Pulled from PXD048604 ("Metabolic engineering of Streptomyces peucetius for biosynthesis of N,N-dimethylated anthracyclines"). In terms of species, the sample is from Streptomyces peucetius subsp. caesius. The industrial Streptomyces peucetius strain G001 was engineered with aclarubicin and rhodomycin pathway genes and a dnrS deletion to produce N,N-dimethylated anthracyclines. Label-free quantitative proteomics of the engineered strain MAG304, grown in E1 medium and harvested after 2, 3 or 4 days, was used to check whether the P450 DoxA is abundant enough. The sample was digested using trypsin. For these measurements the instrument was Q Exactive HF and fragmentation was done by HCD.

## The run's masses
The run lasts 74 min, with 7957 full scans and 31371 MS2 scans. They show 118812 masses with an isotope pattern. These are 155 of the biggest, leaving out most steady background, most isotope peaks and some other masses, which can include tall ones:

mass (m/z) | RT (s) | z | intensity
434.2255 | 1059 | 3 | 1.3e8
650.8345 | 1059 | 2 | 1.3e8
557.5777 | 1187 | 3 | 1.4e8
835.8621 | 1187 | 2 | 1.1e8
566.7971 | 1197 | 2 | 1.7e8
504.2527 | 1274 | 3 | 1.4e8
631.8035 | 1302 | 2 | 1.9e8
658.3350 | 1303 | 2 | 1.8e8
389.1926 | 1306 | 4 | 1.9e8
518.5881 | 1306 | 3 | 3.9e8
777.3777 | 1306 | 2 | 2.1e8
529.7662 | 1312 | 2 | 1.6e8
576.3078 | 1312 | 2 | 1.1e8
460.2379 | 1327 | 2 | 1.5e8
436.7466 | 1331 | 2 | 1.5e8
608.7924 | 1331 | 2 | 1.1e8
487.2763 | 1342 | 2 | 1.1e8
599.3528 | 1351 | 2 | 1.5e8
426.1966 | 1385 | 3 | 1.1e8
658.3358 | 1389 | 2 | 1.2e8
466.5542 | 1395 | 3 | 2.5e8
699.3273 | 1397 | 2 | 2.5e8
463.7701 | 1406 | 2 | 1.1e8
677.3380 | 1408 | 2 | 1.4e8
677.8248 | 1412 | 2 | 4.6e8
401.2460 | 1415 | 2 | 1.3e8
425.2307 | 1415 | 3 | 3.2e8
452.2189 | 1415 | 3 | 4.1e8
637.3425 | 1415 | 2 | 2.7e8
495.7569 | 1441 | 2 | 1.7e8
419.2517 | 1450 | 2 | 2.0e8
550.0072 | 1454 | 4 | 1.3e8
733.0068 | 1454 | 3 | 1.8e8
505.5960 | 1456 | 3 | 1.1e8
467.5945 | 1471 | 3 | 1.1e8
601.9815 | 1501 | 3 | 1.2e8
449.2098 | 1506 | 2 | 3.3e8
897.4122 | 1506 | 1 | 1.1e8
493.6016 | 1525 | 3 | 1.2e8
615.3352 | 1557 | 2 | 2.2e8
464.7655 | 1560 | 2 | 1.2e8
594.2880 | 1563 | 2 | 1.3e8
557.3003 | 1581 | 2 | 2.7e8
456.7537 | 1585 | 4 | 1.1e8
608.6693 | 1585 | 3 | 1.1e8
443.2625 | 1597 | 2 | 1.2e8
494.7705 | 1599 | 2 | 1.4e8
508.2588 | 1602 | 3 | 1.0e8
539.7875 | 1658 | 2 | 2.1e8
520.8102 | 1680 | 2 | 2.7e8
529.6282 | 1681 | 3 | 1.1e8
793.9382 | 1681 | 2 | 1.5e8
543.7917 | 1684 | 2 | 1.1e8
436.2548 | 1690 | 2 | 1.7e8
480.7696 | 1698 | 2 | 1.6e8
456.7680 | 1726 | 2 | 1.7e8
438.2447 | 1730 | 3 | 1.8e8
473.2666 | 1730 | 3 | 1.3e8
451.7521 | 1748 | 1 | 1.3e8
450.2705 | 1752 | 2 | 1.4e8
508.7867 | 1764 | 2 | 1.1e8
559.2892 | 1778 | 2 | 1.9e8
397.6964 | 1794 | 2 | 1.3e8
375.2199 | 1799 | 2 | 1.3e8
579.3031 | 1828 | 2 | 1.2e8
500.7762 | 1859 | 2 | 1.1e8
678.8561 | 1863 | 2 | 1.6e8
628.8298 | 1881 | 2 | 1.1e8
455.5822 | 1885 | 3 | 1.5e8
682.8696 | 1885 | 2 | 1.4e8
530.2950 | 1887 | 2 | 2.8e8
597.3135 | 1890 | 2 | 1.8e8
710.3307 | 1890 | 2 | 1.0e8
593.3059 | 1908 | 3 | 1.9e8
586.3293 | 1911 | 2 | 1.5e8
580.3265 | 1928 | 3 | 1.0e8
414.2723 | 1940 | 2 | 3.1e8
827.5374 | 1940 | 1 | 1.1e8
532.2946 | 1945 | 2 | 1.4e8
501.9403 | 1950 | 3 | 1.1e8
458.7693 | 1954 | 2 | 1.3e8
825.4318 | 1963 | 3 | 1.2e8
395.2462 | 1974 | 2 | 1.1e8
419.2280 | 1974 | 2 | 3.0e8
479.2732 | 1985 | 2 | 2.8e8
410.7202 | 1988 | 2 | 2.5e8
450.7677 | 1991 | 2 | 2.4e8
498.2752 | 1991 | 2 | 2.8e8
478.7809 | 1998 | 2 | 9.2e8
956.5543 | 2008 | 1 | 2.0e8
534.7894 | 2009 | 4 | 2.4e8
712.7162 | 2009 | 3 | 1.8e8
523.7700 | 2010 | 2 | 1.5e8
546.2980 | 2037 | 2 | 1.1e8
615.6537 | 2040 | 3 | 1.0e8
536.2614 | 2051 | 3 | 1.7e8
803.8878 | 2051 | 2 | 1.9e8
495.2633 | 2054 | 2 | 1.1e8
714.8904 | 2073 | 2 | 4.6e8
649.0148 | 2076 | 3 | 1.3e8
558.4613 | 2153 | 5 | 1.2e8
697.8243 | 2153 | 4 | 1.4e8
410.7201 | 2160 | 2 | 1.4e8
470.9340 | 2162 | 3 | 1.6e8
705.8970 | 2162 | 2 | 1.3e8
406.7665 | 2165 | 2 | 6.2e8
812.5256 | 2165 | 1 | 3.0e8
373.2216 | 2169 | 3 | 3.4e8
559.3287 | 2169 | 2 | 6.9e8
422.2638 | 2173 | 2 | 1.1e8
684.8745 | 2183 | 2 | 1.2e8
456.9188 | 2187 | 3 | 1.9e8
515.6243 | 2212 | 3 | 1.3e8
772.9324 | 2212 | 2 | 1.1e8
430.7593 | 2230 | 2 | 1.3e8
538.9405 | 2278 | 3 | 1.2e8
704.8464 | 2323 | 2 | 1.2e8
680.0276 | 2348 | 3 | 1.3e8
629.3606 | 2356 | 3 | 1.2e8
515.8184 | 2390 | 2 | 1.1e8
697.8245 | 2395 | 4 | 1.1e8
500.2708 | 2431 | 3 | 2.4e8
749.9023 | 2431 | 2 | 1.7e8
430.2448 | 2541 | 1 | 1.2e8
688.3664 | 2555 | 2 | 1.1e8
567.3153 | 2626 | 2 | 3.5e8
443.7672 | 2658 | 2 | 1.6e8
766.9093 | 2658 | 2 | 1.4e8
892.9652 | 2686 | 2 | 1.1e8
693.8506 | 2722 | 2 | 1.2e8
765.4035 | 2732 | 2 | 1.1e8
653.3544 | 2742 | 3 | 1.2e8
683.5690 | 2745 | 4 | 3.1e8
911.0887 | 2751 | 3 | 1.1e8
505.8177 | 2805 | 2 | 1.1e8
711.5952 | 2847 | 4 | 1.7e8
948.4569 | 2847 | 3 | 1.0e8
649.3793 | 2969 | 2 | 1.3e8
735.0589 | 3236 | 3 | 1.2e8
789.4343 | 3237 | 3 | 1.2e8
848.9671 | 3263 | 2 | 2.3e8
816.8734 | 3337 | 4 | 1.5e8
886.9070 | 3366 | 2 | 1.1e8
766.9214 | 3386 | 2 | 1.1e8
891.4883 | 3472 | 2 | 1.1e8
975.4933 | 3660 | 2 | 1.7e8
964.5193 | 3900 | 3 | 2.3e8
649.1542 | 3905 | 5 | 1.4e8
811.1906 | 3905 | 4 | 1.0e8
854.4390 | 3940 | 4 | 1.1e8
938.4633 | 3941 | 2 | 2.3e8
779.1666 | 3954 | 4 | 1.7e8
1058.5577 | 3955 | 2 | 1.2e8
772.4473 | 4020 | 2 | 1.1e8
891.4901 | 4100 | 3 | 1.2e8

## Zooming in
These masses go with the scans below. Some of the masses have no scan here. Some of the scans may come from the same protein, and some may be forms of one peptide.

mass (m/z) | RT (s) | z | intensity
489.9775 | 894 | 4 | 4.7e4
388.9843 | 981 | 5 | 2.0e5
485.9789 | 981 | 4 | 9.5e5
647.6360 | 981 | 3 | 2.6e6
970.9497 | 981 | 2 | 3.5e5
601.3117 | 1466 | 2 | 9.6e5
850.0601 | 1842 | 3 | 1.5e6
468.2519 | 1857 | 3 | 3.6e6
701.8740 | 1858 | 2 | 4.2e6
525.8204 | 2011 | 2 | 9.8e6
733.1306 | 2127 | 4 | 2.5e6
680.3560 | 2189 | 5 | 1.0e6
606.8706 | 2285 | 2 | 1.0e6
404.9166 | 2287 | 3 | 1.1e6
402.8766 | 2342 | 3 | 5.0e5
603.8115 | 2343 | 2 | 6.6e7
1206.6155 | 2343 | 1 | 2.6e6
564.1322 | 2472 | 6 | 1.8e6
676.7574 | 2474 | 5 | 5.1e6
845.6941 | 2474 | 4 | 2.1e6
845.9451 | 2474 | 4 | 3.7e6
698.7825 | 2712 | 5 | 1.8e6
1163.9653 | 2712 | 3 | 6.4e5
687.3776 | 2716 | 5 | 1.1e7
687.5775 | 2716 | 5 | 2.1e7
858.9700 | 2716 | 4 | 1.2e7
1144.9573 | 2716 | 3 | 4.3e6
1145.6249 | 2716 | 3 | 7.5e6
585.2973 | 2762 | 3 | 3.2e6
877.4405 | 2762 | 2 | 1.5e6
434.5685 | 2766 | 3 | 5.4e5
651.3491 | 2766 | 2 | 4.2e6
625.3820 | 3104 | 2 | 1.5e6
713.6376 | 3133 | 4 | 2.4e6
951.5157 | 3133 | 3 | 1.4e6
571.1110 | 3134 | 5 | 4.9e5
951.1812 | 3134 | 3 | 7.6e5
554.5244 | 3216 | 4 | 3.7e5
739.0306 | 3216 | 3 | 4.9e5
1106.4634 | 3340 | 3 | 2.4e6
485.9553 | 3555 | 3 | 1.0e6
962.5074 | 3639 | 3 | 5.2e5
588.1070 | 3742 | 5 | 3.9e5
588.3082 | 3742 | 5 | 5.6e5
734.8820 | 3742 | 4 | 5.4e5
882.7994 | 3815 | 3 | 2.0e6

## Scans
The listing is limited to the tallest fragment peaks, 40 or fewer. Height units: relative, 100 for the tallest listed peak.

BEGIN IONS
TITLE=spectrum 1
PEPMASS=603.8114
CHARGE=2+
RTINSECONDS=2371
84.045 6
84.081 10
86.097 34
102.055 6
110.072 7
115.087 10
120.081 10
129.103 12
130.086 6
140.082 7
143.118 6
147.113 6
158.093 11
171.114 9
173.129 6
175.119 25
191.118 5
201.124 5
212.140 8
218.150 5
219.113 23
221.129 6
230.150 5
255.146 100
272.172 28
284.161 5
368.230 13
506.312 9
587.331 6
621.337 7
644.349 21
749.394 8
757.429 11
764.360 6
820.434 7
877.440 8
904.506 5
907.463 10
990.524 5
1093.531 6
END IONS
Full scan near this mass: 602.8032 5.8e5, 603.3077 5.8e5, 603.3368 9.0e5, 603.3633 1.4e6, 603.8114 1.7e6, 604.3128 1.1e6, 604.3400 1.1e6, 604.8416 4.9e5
Candidates: {"LGESAQDFALR": "85%", "IGESAQDFALR": "15%"}
Leucine and isoleucine cannot be told apart here.
Ion assignments (best match): imm. E-H2O (84.045) | imm. L/I (86.097) | imm. E (102.055) | imm. F (120.081) | a2 (143.118) | y1-NH3 (158.093) | b2 (171.114) | y1 (175.119) | y4 (506.312) | y5 (621.337) | y6 (749.394) | y7 (820.434) | y8 (907.463) | y10 (1093.531)

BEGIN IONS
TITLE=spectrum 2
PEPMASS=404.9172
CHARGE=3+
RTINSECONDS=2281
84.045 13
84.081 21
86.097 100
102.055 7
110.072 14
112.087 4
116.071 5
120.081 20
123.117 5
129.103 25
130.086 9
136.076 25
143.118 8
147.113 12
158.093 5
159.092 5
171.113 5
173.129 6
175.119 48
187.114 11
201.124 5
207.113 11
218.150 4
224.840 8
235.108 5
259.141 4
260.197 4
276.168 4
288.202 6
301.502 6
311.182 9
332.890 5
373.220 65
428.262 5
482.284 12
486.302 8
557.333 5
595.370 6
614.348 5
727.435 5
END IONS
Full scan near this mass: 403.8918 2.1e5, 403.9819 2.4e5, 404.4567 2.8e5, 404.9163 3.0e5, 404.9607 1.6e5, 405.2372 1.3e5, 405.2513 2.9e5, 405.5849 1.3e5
Candidates: {"VAKDLSLLPTR": "99%"}
Ion assignments: imm. K-NH3 (84.081) | imm. L/I (86.097) | imm. R-NH3 (112.087) | a2 (143.118) | y1-NH3 (158.093) | b2 (171.113) | int. LS-CO (173.129) | y1 (175.119) | y3(2+) (187.114) | int. LS (201.124) | y2-NH3 (259.141) | y2 (276.168) | y3 (373.220) | y4 (486.302) | y10(2+) (557.333) | b6 (614.348) | b7 (727.435)

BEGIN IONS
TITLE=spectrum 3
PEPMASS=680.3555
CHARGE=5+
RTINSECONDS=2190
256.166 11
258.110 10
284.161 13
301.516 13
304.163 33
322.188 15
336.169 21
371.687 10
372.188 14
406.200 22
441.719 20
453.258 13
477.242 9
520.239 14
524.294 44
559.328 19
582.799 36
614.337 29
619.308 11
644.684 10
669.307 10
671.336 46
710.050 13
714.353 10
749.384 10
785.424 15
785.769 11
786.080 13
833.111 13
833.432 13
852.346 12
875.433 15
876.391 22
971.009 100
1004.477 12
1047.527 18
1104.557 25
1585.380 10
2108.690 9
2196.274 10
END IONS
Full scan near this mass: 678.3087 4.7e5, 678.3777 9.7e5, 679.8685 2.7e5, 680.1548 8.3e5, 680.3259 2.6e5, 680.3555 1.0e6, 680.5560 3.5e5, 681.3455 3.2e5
Candidates: {"RAPAGAM[+15.9949]ASAAADLGKPGPEAYVPGHGRPSLPGPR via the M+2 peak": "60%"}
Ion assignments: int. AAD (258.110) | b7(2+) (336.169) | b8(2+) (371.687) | b8(2+) iso1 (372.188) | b9-H2O(2+) (406.200) | b10-H2O(2+) (441.719) | b5 (453.258) | b6 (524.294) | y12(2+) (614.337) | b7 (671.336) | y23(3+) (785.424) | y19(2+) (971.009)

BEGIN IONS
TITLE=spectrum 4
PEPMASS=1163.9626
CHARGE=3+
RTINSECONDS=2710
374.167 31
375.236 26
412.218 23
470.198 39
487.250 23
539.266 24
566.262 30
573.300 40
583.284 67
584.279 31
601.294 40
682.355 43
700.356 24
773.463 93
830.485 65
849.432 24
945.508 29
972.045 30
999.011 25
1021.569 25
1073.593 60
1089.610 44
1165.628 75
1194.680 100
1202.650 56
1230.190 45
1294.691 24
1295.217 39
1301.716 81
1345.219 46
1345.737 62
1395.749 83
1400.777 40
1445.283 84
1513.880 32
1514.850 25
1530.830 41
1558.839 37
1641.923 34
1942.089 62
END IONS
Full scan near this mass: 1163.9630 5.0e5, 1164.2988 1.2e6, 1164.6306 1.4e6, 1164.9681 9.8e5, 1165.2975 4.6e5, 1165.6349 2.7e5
Candidates: {"GSQTGGIVTTEAPIHVSNVQLVVEKDGNK[+57.0215]VVTR": "60%", "GSQTGGIVTTEAPIHVSNVQLVVEKD[+57.0215]GNKVVTR": "10%"}
Localization is not certain.
Ion assignments (best match): b4 (374.167) | y3 (375.236) | b6-H2O (470.198) | a7 (573.300) | b7-H2O (583.284) | b7-NH3 (584.279) | b7 (601.294) | b8-H2O (682.355) | b8 (700.356) | y6 (773.463) | y7 (830.485) | y8 (945.508) | y9 (1073.593) | y19(2+) (1089.610) | y21(2+) (1194.680) | y10 (1202.650) | y22(2+) (1230.190) | y23(2+) (1294.691) | y11 (1301.716) | y24(2+) (1345.219) | y25(2+) (1395.749) | y12 (1400.777) | y26(2+) (1445.283) | y13 (1513.880) | y29(2+) (1558.839) | y14 (1641.923) | y17 (1942.089)

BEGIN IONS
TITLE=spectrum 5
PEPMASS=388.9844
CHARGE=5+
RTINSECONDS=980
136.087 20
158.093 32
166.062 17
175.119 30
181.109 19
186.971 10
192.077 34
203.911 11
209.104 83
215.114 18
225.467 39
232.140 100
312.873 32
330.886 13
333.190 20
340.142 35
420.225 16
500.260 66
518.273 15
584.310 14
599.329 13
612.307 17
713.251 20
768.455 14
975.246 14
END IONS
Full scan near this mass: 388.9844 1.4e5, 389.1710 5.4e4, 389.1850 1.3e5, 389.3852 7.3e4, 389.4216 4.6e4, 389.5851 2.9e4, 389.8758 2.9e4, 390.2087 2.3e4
Candidates: {"AHMEEDTGKSTHVGGATGR": "90%"}
Ion assignments: y1-NH3 (158.093) | y1 (175.119) | a2 (181.109) | b2 (209.104) | y2-NH3 (215.114) | y2 (232.140) | y3 (333.190) | b3 (340.142) | y6-H2O (500.260) | y6 (518.273) | y7-H2O (599.329) | b6 (713.251)

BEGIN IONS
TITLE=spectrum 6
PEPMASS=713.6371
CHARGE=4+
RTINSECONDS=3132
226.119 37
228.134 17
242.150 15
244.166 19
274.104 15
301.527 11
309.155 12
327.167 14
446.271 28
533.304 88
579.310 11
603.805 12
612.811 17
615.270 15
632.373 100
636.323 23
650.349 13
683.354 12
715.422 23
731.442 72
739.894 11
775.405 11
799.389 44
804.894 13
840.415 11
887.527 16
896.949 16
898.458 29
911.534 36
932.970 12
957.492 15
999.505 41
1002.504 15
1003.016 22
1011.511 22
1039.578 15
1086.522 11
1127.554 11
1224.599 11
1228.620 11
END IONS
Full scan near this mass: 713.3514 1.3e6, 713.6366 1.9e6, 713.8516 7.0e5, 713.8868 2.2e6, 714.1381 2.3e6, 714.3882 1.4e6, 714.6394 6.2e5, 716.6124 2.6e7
Candidates: {"ALGATVHIGHAAEHLAQDATGVVVSSAIR": "90%"}
From: UDP-N-acetylmuramate--L-alanine ligase (murC, A0ABY6IEM7)
Ion assignments: b3 (242.150) | y4 (446.271) | y5 (533.304) | y12-NH3(2+) (579.310) | y6 (632.373) | b7 (650.349) | b14(2+) (683.354) | y7 (731.442) | b15(2+) (739.894) | b16(2+) (775.405) | y9 (887.527) | b18(2+) (896.949) | b21-H2O(2+) (1002.504) | b21-NH3(2+) (1003.016) | b21(2+) (1011.511) | b13 (1228.620)

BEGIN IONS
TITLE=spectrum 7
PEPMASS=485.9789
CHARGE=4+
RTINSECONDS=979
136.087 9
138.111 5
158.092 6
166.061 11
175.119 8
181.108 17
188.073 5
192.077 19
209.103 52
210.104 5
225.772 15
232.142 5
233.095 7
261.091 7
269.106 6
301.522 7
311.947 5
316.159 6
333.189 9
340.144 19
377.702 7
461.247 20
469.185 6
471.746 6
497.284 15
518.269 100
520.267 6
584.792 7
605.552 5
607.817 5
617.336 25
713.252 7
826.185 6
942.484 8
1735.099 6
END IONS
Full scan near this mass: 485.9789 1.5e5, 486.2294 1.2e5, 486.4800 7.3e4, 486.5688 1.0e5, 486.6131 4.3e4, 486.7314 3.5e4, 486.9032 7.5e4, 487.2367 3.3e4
Same neutral mass as scan 5, in a different charge state and at about the same time. The peaks in common include scan 5's b2, b3, b6, y1, y2, y3 and y6.
Candidates: {"AHMEEDTGKSTHVGGATGR": "99%"}
Ion assignments: y1-NH3 (158.092) | y1 (175.119) | a2 (181.108) | b2 (209.103) | y2 (232.142) | int. ME-CO (233.095) | int. ME (261.091) | int. HM (269.106) | y3-NH3 (316.159) | y3 (333.189) | b3 (340.144) | y8(2+) (377.702) | y5 (461.247) | b4 (469.185) | y10(2+) (471.746) | y6 (518.269) | y7 (617.336) | b6 (713.252) | y10 (942.484)

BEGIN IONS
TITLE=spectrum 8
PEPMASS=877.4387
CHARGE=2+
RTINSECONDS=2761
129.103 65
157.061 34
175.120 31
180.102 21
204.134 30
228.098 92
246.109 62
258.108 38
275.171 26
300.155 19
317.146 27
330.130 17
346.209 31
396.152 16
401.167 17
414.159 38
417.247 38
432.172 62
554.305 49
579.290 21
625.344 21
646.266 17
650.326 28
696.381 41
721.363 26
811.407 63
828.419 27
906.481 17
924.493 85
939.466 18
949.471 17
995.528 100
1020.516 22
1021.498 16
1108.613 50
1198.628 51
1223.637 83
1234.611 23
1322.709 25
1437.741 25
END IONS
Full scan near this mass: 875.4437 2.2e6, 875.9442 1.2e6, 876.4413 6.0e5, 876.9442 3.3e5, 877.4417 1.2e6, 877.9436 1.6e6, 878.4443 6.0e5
Candidates: {"SSAADVDLALDAAHAAAGK": "99%"}
Ion assignments: y1-H2O (129.103) | b2-H2O (157.061) | y2 (204.134) | b3-H2O (228.098) | b3 (246.109) | int. AAD (258.108) | y3 (275.171) | int. DLA (300.155) | b4 (317.146) | int. DVD (330.130) | y4 (346.209) | int. ADVD (401.167) | b5-H2O (414.159) | y5 (417.247) | b5 (432.172) | y6 (554.305) | y7 (625.344) | b7 (646.266) | y8 (696.381) | y9 (811.407) | y10-H2O (906.481) | y10 (924.493) | y11 (995.528) | y12 (1108.613) | y13 (1223.637) | y14 (1322.709) | y15 (1437.741)

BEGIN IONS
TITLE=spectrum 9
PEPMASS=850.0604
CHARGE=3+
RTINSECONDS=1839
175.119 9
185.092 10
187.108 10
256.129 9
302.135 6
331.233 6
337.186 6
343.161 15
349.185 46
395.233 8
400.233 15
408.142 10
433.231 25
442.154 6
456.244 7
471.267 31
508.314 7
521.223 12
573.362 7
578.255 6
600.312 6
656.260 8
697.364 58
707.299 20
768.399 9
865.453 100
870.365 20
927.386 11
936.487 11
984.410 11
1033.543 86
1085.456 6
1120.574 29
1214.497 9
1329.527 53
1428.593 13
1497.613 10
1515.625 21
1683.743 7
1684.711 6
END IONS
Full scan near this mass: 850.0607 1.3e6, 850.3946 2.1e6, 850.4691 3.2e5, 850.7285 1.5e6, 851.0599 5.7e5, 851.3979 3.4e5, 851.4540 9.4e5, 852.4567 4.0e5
Candidates: {"RYEEEYGGTEDVSPAPAPEAPQR": "99%"}
Ion assignments: y1 (175.119) | int. SP (185.092) | int. VS (187.108) | int. SPA (256.129) | int. DVS (302.135) | int. PAPA (337.186) | y6(2+) (349.185) | y3 (400.233) | y8(2+) (433.231) | y4 (471.267) | b4 (578.255) | y5 (600.312) | b11-H2O(2+) (656.260) | y6 (697.364) | b5 (707.299) | y7 (768.399) | y8 (865.453) | b6 (870.365) | b7 (927.386) | y9 (936.487) | b8 (984.410) | y10 (1033.543) | b9 (1085.456) | y11 (1120.574) | b10 (1214.497) | b11 (1329.527) | b12 (1428.593) | b13-H2O (1497.613) | b13 (1515.625)

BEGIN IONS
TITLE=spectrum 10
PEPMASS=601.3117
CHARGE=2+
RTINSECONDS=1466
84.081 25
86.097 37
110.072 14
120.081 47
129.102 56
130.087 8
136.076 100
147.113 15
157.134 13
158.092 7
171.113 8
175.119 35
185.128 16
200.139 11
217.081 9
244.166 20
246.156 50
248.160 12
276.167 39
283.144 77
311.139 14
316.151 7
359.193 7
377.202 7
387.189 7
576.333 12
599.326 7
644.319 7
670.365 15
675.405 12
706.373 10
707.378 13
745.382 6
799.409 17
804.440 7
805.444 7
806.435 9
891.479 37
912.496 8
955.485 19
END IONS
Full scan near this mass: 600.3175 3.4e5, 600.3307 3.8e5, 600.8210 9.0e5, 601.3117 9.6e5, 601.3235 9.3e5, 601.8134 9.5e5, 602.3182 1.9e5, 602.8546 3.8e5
Candidates: {"YFSEVAKETK": "99%"}
Ion assignments: imm. K-NH3 (84.081) | imm. F (120.081) | y1-H2O (129.102) | y1-NH3 (130.087) | imm. Y (136.076) | y1 (147.113) | int. VA (171.113) | int. AK (200.139) | int. SE (217.081) | y2 (248.160) | a2 (283.144) | b2 (311.139) | int. SEV (316.151) | y3-H2O (359.193) | y3 (377.202) | int. SEVA (387.189) | y5 (576.333) | y6 (675.405) | y7 (804.440) | y7 iso1 (805.444) | y8 (891.479)

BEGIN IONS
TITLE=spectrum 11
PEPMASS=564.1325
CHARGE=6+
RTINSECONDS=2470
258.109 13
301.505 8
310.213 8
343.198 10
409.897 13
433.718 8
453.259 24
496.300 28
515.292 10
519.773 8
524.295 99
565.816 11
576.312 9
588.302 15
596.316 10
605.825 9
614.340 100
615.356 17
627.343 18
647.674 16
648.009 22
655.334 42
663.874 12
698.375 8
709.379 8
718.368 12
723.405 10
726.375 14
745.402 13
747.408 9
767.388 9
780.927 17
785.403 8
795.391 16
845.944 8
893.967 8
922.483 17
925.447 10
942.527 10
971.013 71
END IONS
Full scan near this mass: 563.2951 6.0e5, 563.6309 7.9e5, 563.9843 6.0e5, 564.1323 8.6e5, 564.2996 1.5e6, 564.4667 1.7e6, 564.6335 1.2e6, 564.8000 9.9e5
Candidates: {"RAPAGAMASAAADLGKPGPEAYVPGHGRPSLPGPR": "90%"}
Ion assignments: int. AAD (258.109) | y12(3+) (409.897) | b10-H2O(2+) (433.718) | b5 (453.259) | a6 (496.300) | b6 (524.295) | y11(2+) (565.816) | y17(3+) (596.316) | y12-NH3(2+) (605.825) | y12(2+) (614.340) | a7 (627.343) | y19(3+) (647.674) | y19(3+) iso1 (648.009) | b7 (655.334) | y13(2+) (663.874) | a8 (698.375) | y21(3+) (709.379) | b23(3+) (718.368) | y7 (723.405) | b8 (726.375) | y14(2+) (745.402) | y15(2+) (780.927) | b9-H2O (795.391) | b19(2+) (845.944) | y17(2+) (893.967) | y18(2+) (922.483) | y19(2+) (971.013)

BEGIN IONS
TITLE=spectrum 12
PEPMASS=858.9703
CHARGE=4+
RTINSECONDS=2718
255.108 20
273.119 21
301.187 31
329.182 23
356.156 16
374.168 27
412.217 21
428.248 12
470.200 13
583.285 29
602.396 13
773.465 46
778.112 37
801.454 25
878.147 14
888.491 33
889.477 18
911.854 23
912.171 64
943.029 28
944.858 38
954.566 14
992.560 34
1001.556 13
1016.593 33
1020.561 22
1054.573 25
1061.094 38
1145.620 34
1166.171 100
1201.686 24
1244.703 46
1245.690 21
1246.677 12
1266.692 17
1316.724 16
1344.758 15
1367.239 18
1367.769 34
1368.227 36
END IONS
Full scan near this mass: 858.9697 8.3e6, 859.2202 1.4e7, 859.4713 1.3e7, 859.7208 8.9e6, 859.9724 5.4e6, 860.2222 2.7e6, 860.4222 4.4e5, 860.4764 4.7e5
Candidates: {"GSQTGGIVTTEAPIHVSNVQLVVEKDGNKVVTR": "99%"}
Ion assignments: b3-H2O (255.108) | b3 (273.119) | int. TGGI (329.182) | b4-H2O (356.156) | b4 (374.168) | b6-H2O (470.200) | b7-H2O (583.285) | y5 (602.396) | y7 (773.465) | y22(3+) (801.454) | y24(3+) (878.147) | y8 (888.491) | y17(2+) (943.029) | y26(3+) (944.858) | y18(2+) (992.560) | y28(3+) (1001.556) | y9 (1016.593) | y29(3+) (1020.561) | y19(2+) (1061.094) | y10 (1145.620) | y21(2+) (1166.171) | y22(2+) (1201.686) | y11 (1244.703) | y24(2+) (1316.724) | y25(2+) (1367.239)

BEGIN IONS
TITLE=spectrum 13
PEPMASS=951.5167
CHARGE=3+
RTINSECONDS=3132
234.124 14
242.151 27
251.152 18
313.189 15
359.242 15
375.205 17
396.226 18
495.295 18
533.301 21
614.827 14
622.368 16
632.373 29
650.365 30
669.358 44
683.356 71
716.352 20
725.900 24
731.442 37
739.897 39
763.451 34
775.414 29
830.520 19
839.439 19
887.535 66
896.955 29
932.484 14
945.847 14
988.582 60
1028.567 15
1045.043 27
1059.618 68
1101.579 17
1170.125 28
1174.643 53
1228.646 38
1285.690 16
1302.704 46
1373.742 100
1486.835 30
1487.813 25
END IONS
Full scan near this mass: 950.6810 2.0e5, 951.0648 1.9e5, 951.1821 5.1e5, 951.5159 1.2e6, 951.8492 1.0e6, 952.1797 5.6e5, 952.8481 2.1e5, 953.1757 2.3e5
Candidates: {"ALGATVHIGHAAEHLAQDATGVVVSSAIR via the M+1 peak": "99%"}
From: UDP-N-acetylmuramate--L-alanine ligase (murC, A0ABY6IEM7)
Ion assignments: b3 (242.151) | int. HI (251.152) | b4 (313.189) | y3 (359.242) | b5-H2O (396.226) | b6-H2O (495.295) | y5 (533.301) | b13(2+) (614.827) | a7 (622.368) | y6 (632.373) | b7 (650.365) | b14(2+) (683.356) | y7 (731.442) | b15(2+) (739.897) | b8 (763.451) | b16(2+) (775.414) | y8 (830.520) | b17(2+) (839.439) | y9 (887.535) | b18(2+) (896.955) | b19(2+) (932.484) | y10 (988.582) | b11 (1028.567) | y21(2+) (1045.043) | y11 (1059.618) | y22(2+) (1101.579) | y23(2+) (1170.125) | y12 (1174.643) | b13 (1228.646) | y13-NH3 (1285.690) | y13 (1302.704) | y14 (1373.742) | y15 (1486.835)

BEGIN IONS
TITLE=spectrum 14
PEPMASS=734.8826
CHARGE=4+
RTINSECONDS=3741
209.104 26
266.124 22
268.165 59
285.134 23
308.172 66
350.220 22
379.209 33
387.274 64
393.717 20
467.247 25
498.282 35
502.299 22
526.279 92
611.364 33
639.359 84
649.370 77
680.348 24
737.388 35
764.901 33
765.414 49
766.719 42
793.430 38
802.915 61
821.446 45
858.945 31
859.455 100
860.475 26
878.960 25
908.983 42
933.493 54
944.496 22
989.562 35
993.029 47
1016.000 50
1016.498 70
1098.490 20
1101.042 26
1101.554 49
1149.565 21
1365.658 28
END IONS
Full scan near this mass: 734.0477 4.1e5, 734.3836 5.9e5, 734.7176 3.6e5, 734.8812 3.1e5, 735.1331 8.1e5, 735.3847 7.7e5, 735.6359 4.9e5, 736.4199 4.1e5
Candidates: {"LGHAFIPGLGGC[+57.0215]DIGGRPIDFHFDVLR": "99%"}
From: UDP-N-acetylglucosamine 1-carboxyvinyltransferase (murA, A0ABY6I958)
Ion assignments: int. HA (209.104) | int. GHA (266.124) | int. IPG (268.165) | int. FH (285.134) | b3 (308.172) | b4 (379.209) | y3 (387.274) | y6(2+) (393.717) | y7(2+) (467.247) | a5 (498.282) | y4 (502.299) | b5 (526.279) | a6 (611.364) | b6 (639.359) | y5 (649.370) | y13(2+) (764.901) | y21(3+) (766.719) | b8 (793.430) | y14(2+) (821.446) | y15(2+) (878.960) | y7 (933.493) | y18(2+) (1016.000) | y18(2+) iso1 (1016.498) | y20(2+) (1101.042) | y21(2+) (1149.565)

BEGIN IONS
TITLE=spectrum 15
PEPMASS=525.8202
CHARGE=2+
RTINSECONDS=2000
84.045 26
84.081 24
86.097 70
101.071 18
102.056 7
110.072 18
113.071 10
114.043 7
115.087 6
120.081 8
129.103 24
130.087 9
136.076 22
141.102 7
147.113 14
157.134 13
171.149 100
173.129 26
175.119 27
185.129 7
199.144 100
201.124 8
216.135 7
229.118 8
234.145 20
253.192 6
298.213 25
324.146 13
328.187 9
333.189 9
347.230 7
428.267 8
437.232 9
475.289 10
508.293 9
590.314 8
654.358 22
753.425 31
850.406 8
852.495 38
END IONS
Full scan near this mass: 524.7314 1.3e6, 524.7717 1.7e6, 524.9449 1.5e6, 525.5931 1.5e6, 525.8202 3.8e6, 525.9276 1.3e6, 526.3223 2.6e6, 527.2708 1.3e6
Candidates: {"VVVVEPGPVR": "99%"}
Ion assignments: imm. E-H2O (84.045) | imm. E (102.056) | a2 (171.149) | y1 (175.119) | b2 (199.144) | int. VE-CO (201.124) | int. VE (229.118) | b3 (298.213) | int. VVE (328.187) | y4 (428.267) | y5-NH3 (508.293) | y6 (654.358) | y7 (753.425) | y8 (852.495)

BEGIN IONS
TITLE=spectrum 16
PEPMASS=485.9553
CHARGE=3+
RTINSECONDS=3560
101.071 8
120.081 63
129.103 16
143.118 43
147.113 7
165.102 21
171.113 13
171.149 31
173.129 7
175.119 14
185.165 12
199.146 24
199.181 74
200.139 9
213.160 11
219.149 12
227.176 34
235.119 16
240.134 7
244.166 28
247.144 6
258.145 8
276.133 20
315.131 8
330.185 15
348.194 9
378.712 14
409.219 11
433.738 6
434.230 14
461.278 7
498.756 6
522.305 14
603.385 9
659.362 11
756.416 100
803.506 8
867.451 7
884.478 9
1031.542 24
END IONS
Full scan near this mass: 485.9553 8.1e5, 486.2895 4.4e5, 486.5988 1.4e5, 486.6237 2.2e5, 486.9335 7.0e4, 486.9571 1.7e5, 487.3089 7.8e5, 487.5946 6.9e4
Candidates: {"LLVVFQPHLFSR": "98%"}
From: UDP-N-acetylmuramate--L-alanine ligase (murC, A0ABY6IEM7)
Ion assignments: imm. Q (101.071) | imm. F (120.081) | int. VV-CO (171.149) | y1 (175.119) | int. LV-CO (185.165) | int. VV (199.146) | a2 (199.181) | int. LV (213.160) | int. VF-CO (219.149) | b2 (227.176) | int. PH (235.119) | int. VF (247.144) | int. FQ (276.133) | y5(2+) (330.185) | int. LFS (348.194) | y6(2+) (378.712) | y3 (409.219) | y7-H2O(2+) (433.738) | y7-NH3(2+) (434.230) | y4 (522.305) | y5 (659.362) | y6 (756.416) | y7-NH3 (867.451) | y7 (884.478) | y8 (1031.542)

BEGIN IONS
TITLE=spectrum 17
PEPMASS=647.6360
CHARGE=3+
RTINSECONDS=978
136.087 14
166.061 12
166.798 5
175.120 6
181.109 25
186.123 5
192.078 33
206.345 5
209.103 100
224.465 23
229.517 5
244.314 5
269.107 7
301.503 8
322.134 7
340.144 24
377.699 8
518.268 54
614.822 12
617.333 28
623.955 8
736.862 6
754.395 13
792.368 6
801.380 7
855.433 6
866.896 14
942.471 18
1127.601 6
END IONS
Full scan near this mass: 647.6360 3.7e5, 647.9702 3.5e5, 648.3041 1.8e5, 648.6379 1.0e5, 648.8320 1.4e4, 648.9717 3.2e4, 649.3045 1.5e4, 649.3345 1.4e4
Same neutral mass as scan 7, at another charge and at about the same time. The peaks in common include scan 7's b2, b3, y1, y6, y7, y8(2+) and y10.
Candidates: {"AHMEEDTGKSTHVGGATGR": "99%"}
Ion assignments: y1 (175.120) | a2 (181.109) | int. GK (186.123) | b2 (209.103) | int. HM (269.107) | b3-H2O (322.134) | b3 (340.144) | y8(2+) (377.699) | y6 (518.268) | y13(2+) (614.822) | y7 (617.333) | y18(3+) (623.955) | y15(2+) (736.862) | y8 (754.395) | y16-H2O(2+) (792.368) | y16(2+) (801.380) | y9 (855.433) | y17(2+) (866.896) | y10 (942.471) | y12 (1127.601)

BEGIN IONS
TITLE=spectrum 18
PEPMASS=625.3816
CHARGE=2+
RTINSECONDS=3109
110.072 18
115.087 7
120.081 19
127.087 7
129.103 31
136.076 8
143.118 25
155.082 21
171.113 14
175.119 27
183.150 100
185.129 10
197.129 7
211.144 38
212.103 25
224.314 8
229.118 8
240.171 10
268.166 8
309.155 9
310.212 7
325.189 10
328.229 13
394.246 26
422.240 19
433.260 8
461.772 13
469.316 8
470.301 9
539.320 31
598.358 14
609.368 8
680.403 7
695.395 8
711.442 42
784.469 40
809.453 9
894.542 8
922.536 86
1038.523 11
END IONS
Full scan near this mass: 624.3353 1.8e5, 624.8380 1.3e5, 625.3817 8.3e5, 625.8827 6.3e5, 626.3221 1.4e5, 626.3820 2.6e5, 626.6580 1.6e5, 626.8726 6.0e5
Candidates: {"LGAKVELPGGPIV": "99%"}
From: UDP-N-acetylglucosamine 1-carboxyvinyltransferase (murA, A0ABY6I958)
Ion assignments: a2 (143.118) | b2 (171.113) | int. PGG (212.103) | int. LPG (268.166) | int. PGGP (309.155) | y3-H2O (310.212) | int. LPGG (325.189) | int. PGGPI (422.240) | b9(2+) (433.260) | b10(2+) (461.772) | b5 (469.316) | int. KVEL (470.301) | y6 (539.320) | b6 (598.358) | b7 (711.442) | a10 (894.542) | b10 (922.536)

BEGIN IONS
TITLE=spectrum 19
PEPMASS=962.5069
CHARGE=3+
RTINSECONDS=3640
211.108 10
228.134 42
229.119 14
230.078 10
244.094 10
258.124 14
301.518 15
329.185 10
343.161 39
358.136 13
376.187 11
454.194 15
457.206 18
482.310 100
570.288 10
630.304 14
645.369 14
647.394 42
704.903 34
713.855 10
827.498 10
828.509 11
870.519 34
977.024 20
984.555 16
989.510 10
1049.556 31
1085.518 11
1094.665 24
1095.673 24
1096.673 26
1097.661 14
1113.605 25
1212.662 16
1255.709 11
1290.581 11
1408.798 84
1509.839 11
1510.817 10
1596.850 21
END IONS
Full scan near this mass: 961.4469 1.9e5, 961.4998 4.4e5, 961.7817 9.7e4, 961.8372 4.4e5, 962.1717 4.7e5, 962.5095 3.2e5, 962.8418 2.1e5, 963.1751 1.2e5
Candidates: {"VQNDLFDVGADLSTPVVENPKYPPLR via the M+2 peak": "99%"}
Ion assignments: b2-NH3 (211.108) | b2 (228.134) | int. DL (229.119) | int. ND (230.078) | int. EN (244.094) | int. NDL (343.161) | int. QND (358.136) | int. DLF (376.187) | b4 (457.206) | y4 (482.310) | b5 (570.288) | y5 (645.369) | y12(2+) (704.903) | y7 (870.519) | y18(2+) (977.024) | y8 (984.555) | y9 (1113.605) | y10 (1212.662) | y12 (1408.798) | y13 (1509.839) | y14 (1596.850)

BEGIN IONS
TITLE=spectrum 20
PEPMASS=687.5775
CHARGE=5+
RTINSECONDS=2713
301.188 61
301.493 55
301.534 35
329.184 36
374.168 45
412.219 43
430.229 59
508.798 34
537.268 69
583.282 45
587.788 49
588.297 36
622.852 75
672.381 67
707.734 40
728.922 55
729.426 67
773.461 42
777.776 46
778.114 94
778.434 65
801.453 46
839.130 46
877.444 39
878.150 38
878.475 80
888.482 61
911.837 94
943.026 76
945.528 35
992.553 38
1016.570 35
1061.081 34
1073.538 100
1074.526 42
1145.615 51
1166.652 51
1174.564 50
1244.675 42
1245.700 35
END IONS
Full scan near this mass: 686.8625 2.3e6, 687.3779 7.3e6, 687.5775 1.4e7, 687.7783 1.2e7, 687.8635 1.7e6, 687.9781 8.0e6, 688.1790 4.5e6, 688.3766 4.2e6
Candidates: {"GSQTGGIVTTEAPIHVSNVQLVVEKDGNKVVTR via the M+1 peak": "90%"}
Ion assignments: int. TGGI (329.184) | b4 (374.168) | y9(2+) (508.798) | b7-H2O (583.282) | y11(2+) (622.852) | y12(2+) (672.381) | y19(3+) (707.734) | y13(2+) (728.922) | y13(2+) iso1 (729.426) | y7 (773.461) | y21(3+) (777.776) | y21(3+) iso1 (778.114) | y22(3+) (801.453) | y24(3+) (878.150) | y8 (888.482) | y25(3+) (911.837) | y17(2+) (943.026) | y18(2+) (992.553) | y9 (1016.570) | y19(2+) (1061.081) | y10 (1145.615) | y11 (1244.675)

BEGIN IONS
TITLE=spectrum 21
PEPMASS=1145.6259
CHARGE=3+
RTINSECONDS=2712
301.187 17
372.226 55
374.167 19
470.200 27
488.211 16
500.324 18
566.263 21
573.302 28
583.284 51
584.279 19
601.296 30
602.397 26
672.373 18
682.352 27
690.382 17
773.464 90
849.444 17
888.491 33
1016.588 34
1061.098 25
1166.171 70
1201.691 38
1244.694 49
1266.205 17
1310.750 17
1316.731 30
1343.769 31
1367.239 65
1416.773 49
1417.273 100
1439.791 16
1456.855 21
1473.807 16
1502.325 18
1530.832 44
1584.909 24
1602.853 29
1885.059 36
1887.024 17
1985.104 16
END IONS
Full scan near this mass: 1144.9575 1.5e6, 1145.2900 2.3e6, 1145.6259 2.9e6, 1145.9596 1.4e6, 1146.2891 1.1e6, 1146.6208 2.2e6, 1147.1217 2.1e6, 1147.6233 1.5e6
Candidates: {"GSQTGGIVTTEAPIHVSNVQLVVEKDGNKVVTR via the M+2 peak": "99%"}
Ion assignments: b4 (374.167) | b6-H2O (470.200) | b6 (488.211) | a7 (573.302) | b7-H2O (583.284) | b7 (601.296) | y5 (602.397) | b8-H2O (682.352) | y7 (773.464) | y8 (888.491) | y9 (1016.588) | y19(2+) (1061.098) | y21(2+) (1166.171) | y22(2+) (1201.691) | y11 (1244.694) | y23(2+) (1266.205) | y24(2+) (1316.731) | y12 (1343.769) | y25(2+) (1367.239) | y26(2+) (1416.773) | y26(2+) iso1 (1417.273) | y13 (1456.855) | y14 (1584.909) | y17 (1885.059)

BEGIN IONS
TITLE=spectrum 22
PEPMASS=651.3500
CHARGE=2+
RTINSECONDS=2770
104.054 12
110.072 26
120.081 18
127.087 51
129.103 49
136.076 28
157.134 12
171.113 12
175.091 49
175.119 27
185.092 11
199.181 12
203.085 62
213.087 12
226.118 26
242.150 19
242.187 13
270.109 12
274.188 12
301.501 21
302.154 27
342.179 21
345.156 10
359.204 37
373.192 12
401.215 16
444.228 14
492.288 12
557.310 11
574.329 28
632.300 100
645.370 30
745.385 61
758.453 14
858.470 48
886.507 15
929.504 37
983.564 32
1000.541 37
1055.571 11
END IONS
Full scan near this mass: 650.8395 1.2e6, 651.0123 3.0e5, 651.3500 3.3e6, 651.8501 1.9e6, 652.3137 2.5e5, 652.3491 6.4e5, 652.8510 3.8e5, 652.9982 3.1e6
Candidates: {"AMVAALLGSEPSR": "99%"}
From: UDP-N-acetylglucosamine 1-carboxyvinyltransferase (murA, A0ABY6I958)
Ion assignments: imm. M (104.054) | int. VA (171.113) | a2 (175.091) | y1 (175.119) | int. PS (185.092) | b2 (203.085) | int. VAA (242.150) | b3 (302.154) | y3-NH3 (342.179) | y3 (359.204) | b4 (373.192) | b5 (444.228) | b6 (557.310) | y6 (632.300) | y7 (745.385) | y8 (858.470) | y9 (929.504) | y10 (1000.541)

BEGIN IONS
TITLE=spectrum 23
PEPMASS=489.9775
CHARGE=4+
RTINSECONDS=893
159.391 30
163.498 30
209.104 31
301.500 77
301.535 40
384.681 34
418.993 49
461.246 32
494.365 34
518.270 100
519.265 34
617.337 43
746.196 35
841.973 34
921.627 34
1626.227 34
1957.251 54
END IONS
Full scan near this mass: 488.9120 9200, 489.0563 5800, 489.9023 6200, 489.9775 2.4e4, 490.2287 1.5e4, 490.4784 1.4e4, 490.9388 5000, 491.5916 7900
Against scan 7, this peptide measures about 15.99 Da heavier. Shared peaks include that scan's b2, y5, y6 and y7.
Candidates: {"AHM[+15.9949]EEDTGKSTHVGGATGR": "60%"}
Ion assignments: b2 (209.104) | y5 (461.246) | y6 (518.270) | y7 (617.337)

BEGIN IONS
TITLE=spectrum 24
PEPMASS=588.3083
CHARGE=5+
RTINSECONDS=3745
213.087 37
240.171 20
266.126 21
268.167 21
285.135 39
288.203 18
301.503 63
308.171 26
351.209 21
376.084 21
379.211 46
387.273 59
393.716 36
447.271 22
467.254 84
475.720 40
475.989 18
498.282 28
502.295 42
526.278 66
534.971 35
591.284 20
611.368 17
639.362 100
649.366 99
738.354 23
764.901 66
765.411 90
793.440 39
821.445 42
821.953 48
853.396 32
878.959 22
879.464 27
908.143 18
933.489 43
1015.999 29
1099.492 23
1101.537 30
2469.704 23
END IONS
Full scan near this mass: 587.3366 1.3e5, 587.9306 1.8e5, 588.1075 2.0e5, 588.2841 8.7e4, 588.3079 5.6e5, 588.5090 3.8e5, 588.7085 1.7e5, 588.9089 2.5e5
Candidates: {"LGHAFIPGLGGC[+57.0215]DIGGRPIDFHFDVLR via the M+1 peak": "99%"}
From: UDP-N-acetylglucosamine 1-carboxyvinyltransferase (murA, A0ABY6I958)
Ion assignments: int. GHA (266.126) | int. IPG (268.167) | int. FH (285.135) | y2 (288.203) | b3 (308.171) | b4 (379.211) | y3 (387.273) | y6(2+) (393.716) | y7(2+) (467.254) | a5 (498.282) | y4 (502.295) | b5 (526.278) | a6 (611.368) | b6 (639.362) | y5 (649.366) | y13(2+) (764.901) | b8 (793.440) | y14(2+) (821.445) | y14(2+) iso1 (821.953) | y15(2+) (878.959) | y15(2+) iso1 (879.464) | y7 (933.489) | y18(2+) (1015.999)

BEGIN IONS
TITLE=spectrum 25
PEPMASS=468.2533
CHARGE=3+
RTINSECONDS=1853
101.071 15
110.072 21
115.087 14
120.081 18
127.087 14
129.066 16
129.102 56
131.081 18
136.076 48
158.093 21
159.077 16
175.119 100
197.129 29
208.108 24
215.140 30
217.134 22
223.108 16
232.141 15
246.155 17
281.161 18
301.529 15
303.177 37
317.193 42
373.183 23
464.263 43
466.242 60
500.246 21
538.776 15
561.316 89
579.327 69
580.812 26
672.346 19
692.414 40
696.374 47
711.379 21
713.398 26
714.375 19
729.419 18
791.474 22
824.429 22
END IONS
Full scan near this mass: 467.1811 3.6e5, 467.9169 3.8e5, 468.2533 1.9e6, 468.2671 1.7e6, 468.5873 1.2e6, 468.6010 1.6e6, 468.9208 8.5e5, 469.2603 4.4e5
Candidates: {"EIVRTDQPFAAR": "99%"}
Ion assignments: imm. Q (101.071) | imm. F (120.081) | y1-NH3 (158.093) | y1 (175.119) | a2 (215.140) | y2 (246.155) | y5(2+) (281.161) | y3 (317.193) | int. RTD (373.183) | y4 (464.263) | y5 (561.316) | y10(2+) (580.812) | y6-NH3 (672.346) | b6-H2O (696.374) | b6 (714.375) | b7-H2O (824.429)
Further peaks fit a co-eluting peptide: ASGPGNKVILYGAR/3 at m/z 468.27, with b2 (159.077) | y3 (303.177) | y4 (466.242) | y5 (579.327) | y6 (692.414) | b8 (711.379) | y7 (791.474)

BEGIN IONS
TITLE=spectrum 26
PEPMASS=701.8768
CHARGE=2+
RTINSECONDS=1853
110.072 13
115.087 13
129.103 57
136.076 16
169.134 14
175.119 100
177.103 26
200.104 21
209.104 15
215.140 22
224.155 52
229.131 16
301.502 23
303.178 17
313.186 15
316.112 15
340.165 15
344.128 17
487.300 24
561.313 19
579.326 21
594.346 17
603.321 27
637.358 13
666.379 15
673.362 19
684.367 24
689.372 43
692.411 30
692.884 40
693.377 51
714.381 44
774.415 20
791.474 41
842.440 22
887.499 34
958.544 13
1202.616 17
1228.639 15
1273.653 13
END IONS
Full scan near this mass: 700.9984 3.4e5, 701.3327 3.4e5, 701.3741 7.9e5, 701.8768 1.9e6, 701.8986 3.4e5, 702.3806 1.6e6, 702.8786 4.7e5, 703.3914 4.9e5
The same neutral mass as scan 25, at another charge and at about the same time. Shared peaks include that scan's b6, y1 and y5.
Candidates: {"EIVRTDQPFAAR": "90%"}
Ion assignments: y1 (175.119) | a2 (215.140) | y2-NH3 (229.131) | y5 (561.313) | y11(2+) (637.358) | y6 (689.372) | b6 (714.381) | b7 (842.440) | b11 (1228.639)

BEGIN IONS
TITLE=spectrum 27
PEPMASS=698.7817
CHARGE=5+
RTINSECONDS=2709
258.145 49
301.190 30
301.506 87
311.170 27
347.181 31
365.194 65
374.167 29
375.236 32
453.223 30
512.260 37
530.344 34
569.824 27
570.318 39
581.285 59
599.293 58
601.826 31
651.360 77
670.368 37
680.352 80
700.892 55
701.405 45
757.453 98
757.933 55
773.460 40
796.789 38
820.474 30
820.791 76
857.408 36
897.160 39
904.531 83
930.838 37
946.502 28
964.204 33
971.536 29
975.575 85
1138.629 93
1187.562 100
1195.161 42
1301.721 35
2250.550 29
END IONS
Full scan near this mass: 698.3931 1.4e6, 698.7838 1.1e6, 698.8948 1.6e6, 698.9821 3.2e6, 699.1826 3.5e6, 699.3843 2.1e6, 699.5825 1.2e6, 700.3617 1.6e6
Candidates: {"GSQTGGIVTTEAPIHVSNVQLVVEK[+57.0215]DGNKVVTR": "25%", "GSQTGGIVTTEAPIHVSNVQLVVE[+57.0215]KDGNKVVTR": "5%", "GSQTGGIVTTEAPIHVSNVQLVVEKD[+57.0215]GNKVVTR": "5%"}
Localization is not certain.
Ion assignments (best match): b4 (374.167) | y3 (375.236) | y10(2+) (601.826) | y11(2+) (651.360) | y12(2+) (700.892) | y13(2+) (757.453) | y7 (773.460) | y21(3+) (796.789) | y22(3+) (820.474) | y24(3+) (897.160) | y25(3+) (930.838) | y17(2+) (971.536) | y11 (1301.721)

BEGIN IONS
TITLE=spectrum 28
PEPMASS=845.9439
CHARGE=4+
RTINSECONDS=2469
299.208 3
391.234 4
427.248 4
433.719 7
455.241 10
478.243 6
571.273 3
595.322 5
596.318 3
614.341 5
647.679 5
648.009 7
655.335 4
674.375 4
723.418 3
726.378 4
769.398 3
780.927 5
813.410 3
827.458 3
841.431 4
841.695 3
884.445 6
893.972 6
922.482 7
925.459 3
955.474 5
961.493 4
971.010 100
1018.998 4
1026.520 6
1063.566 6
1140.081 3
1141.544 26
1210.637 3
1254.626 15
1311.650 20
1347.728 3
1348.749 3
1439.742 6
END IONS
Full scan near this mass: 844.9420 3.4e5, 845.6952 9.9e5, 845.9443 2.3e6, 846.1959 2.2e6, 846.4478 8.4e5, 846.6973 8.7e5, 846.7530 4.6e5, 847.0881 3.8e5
Candidates: {"RAPAGAMASAAADLGKPGPEAYVPGHGRPSLPGPR via the M+1 peak": "90%"}
Ion assignments: int. LGK (299.208) | b10-H2O(2+) (433.719) | b11(2+) (478.243) | b13(2+) (571.273) | y17(3+) (596.318) | y12(2+) (614.341) | y19(3+) (647.679) | y19(3+) iso1 (648.009) | b7 (655.335) | y7 (723.418) | b8 (726.378) | y15(2+) (780.927) | b9 (813.410) | p-NH3(4+) (841.431) | b10 (884.445) | y17(2+) (893.972) | y18(2+) (922.482) | b11 (955.474) | y19(2+) (971.010) | b22-NH3(2+) (1018.998) | b12 (1026.520) | y21(2+) (1063.566) | b13 (1141.544) | y12-NH3 (1210.637) | b14 (1254.626) | b15 (1311.650) | b16 (1439.742)

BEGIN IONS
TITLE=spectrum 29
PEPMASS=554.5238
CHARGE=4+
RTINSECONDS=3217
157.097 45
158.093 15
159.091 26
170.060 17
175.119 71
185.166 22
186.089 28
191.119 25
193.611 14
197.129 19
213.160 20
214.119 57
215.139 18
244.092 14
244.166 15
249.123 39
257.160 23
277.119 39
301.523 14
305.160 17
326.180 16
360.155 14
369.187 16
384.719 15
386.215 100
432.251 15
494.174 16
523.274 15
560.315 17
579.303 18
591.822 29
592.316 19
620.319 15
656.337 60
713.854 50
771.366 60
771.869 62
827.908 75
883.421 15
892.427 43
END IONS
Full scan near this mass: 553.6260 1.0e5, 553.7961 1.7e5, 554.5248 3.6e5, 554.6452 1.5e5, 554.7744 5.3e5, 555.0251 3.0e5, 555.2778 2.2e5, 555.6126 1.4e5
Candidates: {"VGGAFEIDDEGIRFWHPGGR": "99%"}
From: UDP-N-acetylglucosamine 1-carboxyvinyltransferase (murA, A0ABY6I958)
Ion assignments: b2 (157.097) | y1-NH3 (158.093) | imm. W (159.091) | y1 (175.119) | int. GGA (186.089) | y4(2+) (193.611) | b3 (214.119) | int. FE-CO (249.123) | int. FE (277.119) | y4-NH3 (369.187) | y4 (386.215) | y5 (523.274) | y10(2+) (591.822) | y11(2+) (656.337) | y12(2+) (713.854) | y13(2+) (771.366) | y13(2+) iso1 (771.869) | y14(2+) (827.908) | y15-H2O(2+) (883.421) | y15(2+) (892.427)

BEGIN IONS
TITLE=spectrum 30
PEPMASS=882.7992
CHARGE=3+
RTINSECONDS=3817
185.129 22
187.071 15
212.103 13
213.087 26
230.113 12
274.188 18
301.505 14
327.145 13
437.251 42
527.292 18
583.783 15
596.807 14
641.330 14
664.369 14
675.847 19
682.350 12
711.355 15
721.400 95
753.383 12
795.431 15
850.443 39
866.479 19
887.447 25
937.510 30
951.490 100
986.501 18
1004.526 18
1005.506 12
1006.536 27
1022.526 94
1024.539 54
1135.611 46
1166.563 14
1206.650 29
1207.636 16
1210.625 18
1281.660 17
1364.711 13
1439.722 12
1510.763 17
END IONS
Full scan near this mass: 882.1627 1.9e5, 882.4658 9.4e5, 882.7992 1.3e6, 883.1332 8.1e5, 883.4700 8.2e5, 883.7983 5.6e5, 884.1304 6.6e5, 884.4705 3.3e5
Candidates: {"ALPDRLEAASWASAALATEGNIYVR via the M+1 peak": "99%"}
From: UDP-N-acetylglucosamine 1-carboxyvinyltransferase (murA, A0ABY6I958)
Ion assignments: b2 (185.129) | int. EG (187.071) | int. AAS-H2O (212.103) | int. PD (213.087) | int. AAS (230.113) | y2 (274.188) | y3 (437.251) | b11-H2O(2+) (596.807) | b12(2+) (641.330) | b13-H2O(2+) (675.847) | int. PDRLEA (682.350) | b14-H2O(2+) (711.355) | y6 (721.400) | b7 (795.431) | y7 (850.443) | b8 (866.479) | b9 (937.510) | y8 (951.490) | y9-H2O (1004.526) | y9-NH3 (1005.506) | b10-H2O (1006.536) | y9 (1022.526) | b10 (1024.539) | y10 (1135.611) | y11 (1206.650) | b11 (1210.625) | b12 (1281.660) | y13 (1364.711) | b14 (1439.722) | b15 (1510.763)

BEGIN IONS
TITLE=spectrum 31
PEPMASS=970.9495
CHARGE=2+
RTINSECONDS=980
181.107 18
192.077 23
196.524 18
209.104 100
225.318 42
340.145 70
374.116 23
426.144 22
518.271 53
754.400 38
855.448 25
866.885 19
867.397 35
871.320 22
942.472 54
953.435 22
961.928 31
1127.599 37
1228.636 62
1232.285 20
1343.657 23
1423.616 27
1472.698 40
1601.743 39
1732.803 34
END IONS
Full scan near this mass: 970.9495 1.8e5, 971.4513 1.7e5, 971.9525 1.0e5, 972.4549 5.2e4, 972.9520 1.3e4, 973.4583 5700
The same neutral mass as scan 5, at another charge and at about the same time. Shared peaks include scan 5's b2, b3 and y6.
Candidates: {"AHMEEDTGKSTHVGGATGR": "99%"}
Ion assignments: a2 (181.107) | b2 (209.104) | b3 (340.145) | int. EED (374.116) | y6 (518.271) | y8 (754.400) | y9 (855.448) | y17(2+) (866.885) | b8 (871.320) | y10 (942.472) | p-H2O(2+) (961.928) | y12 (1127.599) | y13 (1228.636) | y14 (1343.657) | b13 (1423.616) | y15 (1472.698) | y16 (1601.743) | y17 (1732.803)

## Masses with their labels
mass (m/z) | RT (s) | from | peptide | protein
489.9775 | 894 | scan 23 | AHM[+15.9949]EEDTGKSTHVGGATGR (uncertain) | -
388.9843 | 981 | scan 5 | AHMEEDTGKSTHVGGATGR | -
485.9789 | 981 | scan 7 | AHMEEDTGKSTHVGGATGR | -
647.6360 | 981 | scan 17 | AHMEEDTGKSTHVGGATGR | -
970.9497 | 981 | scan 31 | AHMEEDTGKSTHVGGATGR | -
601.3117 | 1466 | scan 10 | YFSEVAKETK | -
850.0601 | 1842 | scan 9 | RYEEEYGGTEDVSPAPAPEAPQR | -
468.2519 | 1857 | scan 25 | EIVRTDQPFAAR | -
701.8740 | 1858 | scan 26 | EIVRTDQPFAAR | -
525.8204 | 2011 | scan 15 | VVVVEPGPVR | -
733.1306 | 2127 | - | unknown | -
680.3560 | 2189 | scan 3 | RAPAGAM[+15.9949]ASAAADLGKPGPEAYVPGHGRPSLPGPR via the M+2 peak (uncertain) | -
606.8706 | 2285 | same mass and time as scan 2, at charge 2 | VAKDLSLLPTR | -
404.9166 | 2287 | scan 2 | VAKDLSLLPTR | -
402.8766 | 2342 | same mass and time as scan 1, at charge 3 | LGESAQDFALR | -
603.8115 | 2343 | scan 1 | LGESAQDFALR | -
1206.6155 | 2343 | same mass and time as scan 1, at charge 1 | LGESAQDFALR | -
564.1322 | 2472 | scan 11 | RAPAGAMASAAADLGKPGPEAYVPGHGRPSLPGPR | -
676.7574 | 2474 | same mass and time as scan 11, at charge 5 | RAPAGAMASAAADLGKPGPEAYVPGHGRPSLPGPR | -
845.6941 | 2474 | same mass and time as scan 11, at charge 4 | RAPAGAMASAAADLGKPGPEAYVPGHGRPSLPGPR | -
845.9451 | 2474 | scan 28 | RAPAGAMASAAADLGKPGPEAYVPGHGRPSLPGPR via the M+1 peak | -
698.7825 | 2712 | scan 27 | GSQTGGIVTTEAPIHVSNVQLVVEK[+57.0215]DGNKVVTR (only a guess) | -
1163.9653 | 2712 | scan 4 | GSQTGGIVTTEAPIHVSNVQLVVEKDGNK[+57.0215]VVTR (uncertain) | -
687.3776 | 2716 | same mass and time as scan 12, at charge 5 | GSQTGGIVTTEAPIHVSNVQLVVEKDGNKVVTR | -
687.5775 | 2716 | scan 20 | GSQTGGIVTTEAPIHVSNVQLVVEKDGNKVVTR via the M+1 peak | -
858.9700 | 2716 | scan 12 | GSQTGGIVTTEAPIHVSNVQLVVEKDGNKVVTR | -
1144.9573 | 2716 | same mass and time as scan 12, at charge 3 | GSQTGGIVTTEAPIHVSNVQLVVEKDGNKVVTR | -
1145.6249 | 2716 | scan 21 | GSQTGGIVTTEAPIHVSNVQLVVEKDGNKVVTR via the M+2 peak | -
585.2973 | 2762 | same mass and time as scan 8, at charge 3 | SSAADVDLALDAAHAAAGK | -
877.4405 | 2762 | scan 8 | SSAADVDLALDAAHAAAGK | -
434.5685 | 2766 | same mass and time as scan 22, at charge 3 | AMVAALLGSEPSR | murA
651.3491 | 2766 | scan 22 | AMVAALLGSEPSR | murA
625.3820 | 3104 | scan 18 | LGAKVELPGGPIV | murA
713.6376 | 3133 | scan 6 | ALGATVHIGHAAEHLAQDATGVVVSSAIR | murC
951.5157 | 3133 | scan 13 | ALGATVHIGHAAEHLAQDATGVVVSSAIR via the M+1 peak | murC
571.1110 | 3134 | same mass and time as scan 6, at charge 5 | ALGATVHIGHAAEHLAQDATGVVVSSAIR | murC
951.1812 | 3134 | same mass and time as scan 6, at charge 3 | ALGATVHIGHAAEHLAQDATGVVVSSAIR | murC
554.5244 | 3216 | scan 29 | VGGAFEIDDEGIRFWHPGGR | murA
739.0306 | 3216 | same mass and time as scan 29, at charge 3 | VGGAFEIDDEGIRFWHPGGR | murA
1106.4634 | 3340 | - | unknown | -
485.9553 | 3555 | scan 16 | LLVVFQPHLFSR | murC
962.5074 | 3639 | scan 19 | VQNDLFDVGADLSTPVVENPKYPPLR via the M+2 peak | -
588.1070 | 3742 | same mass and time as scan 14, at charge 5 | LGHAFIPGLGGC[+57.0215]DIGGRPIDFHFDVLR | murA
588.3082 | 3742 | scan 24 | LGHAFIPGLGGC[+57.0215]DIGGRPIDFHFDVLR via the M+1 peak | murA
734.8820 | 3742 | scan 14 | LGHAFIPGLGGC[+57.0215]DIGGRPIDFHFDVLR | murA
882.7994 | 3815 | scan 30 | ALPDRLEAASWASAALATEGNIYVR via the M+1 peak | murA

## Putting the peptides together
- Scans 6, 13 and 16: 2 peptides of UDP-N-acetylmuramate--L-alanine ligase (murC, A0ABY6IEM7). These scans cover residues 60-88 and 367-378 of its 472 residues.
- Scans 14, 18, 22, 24, 29 and 30: 5 peptides of UDP-N-acetylglucosamine 1-carboxyvinyltransferase (murA, A0ABY6I958). These scans cover residues 32-44, 113-139, 237-261, 278-297 and 434-446 of its 446 residues.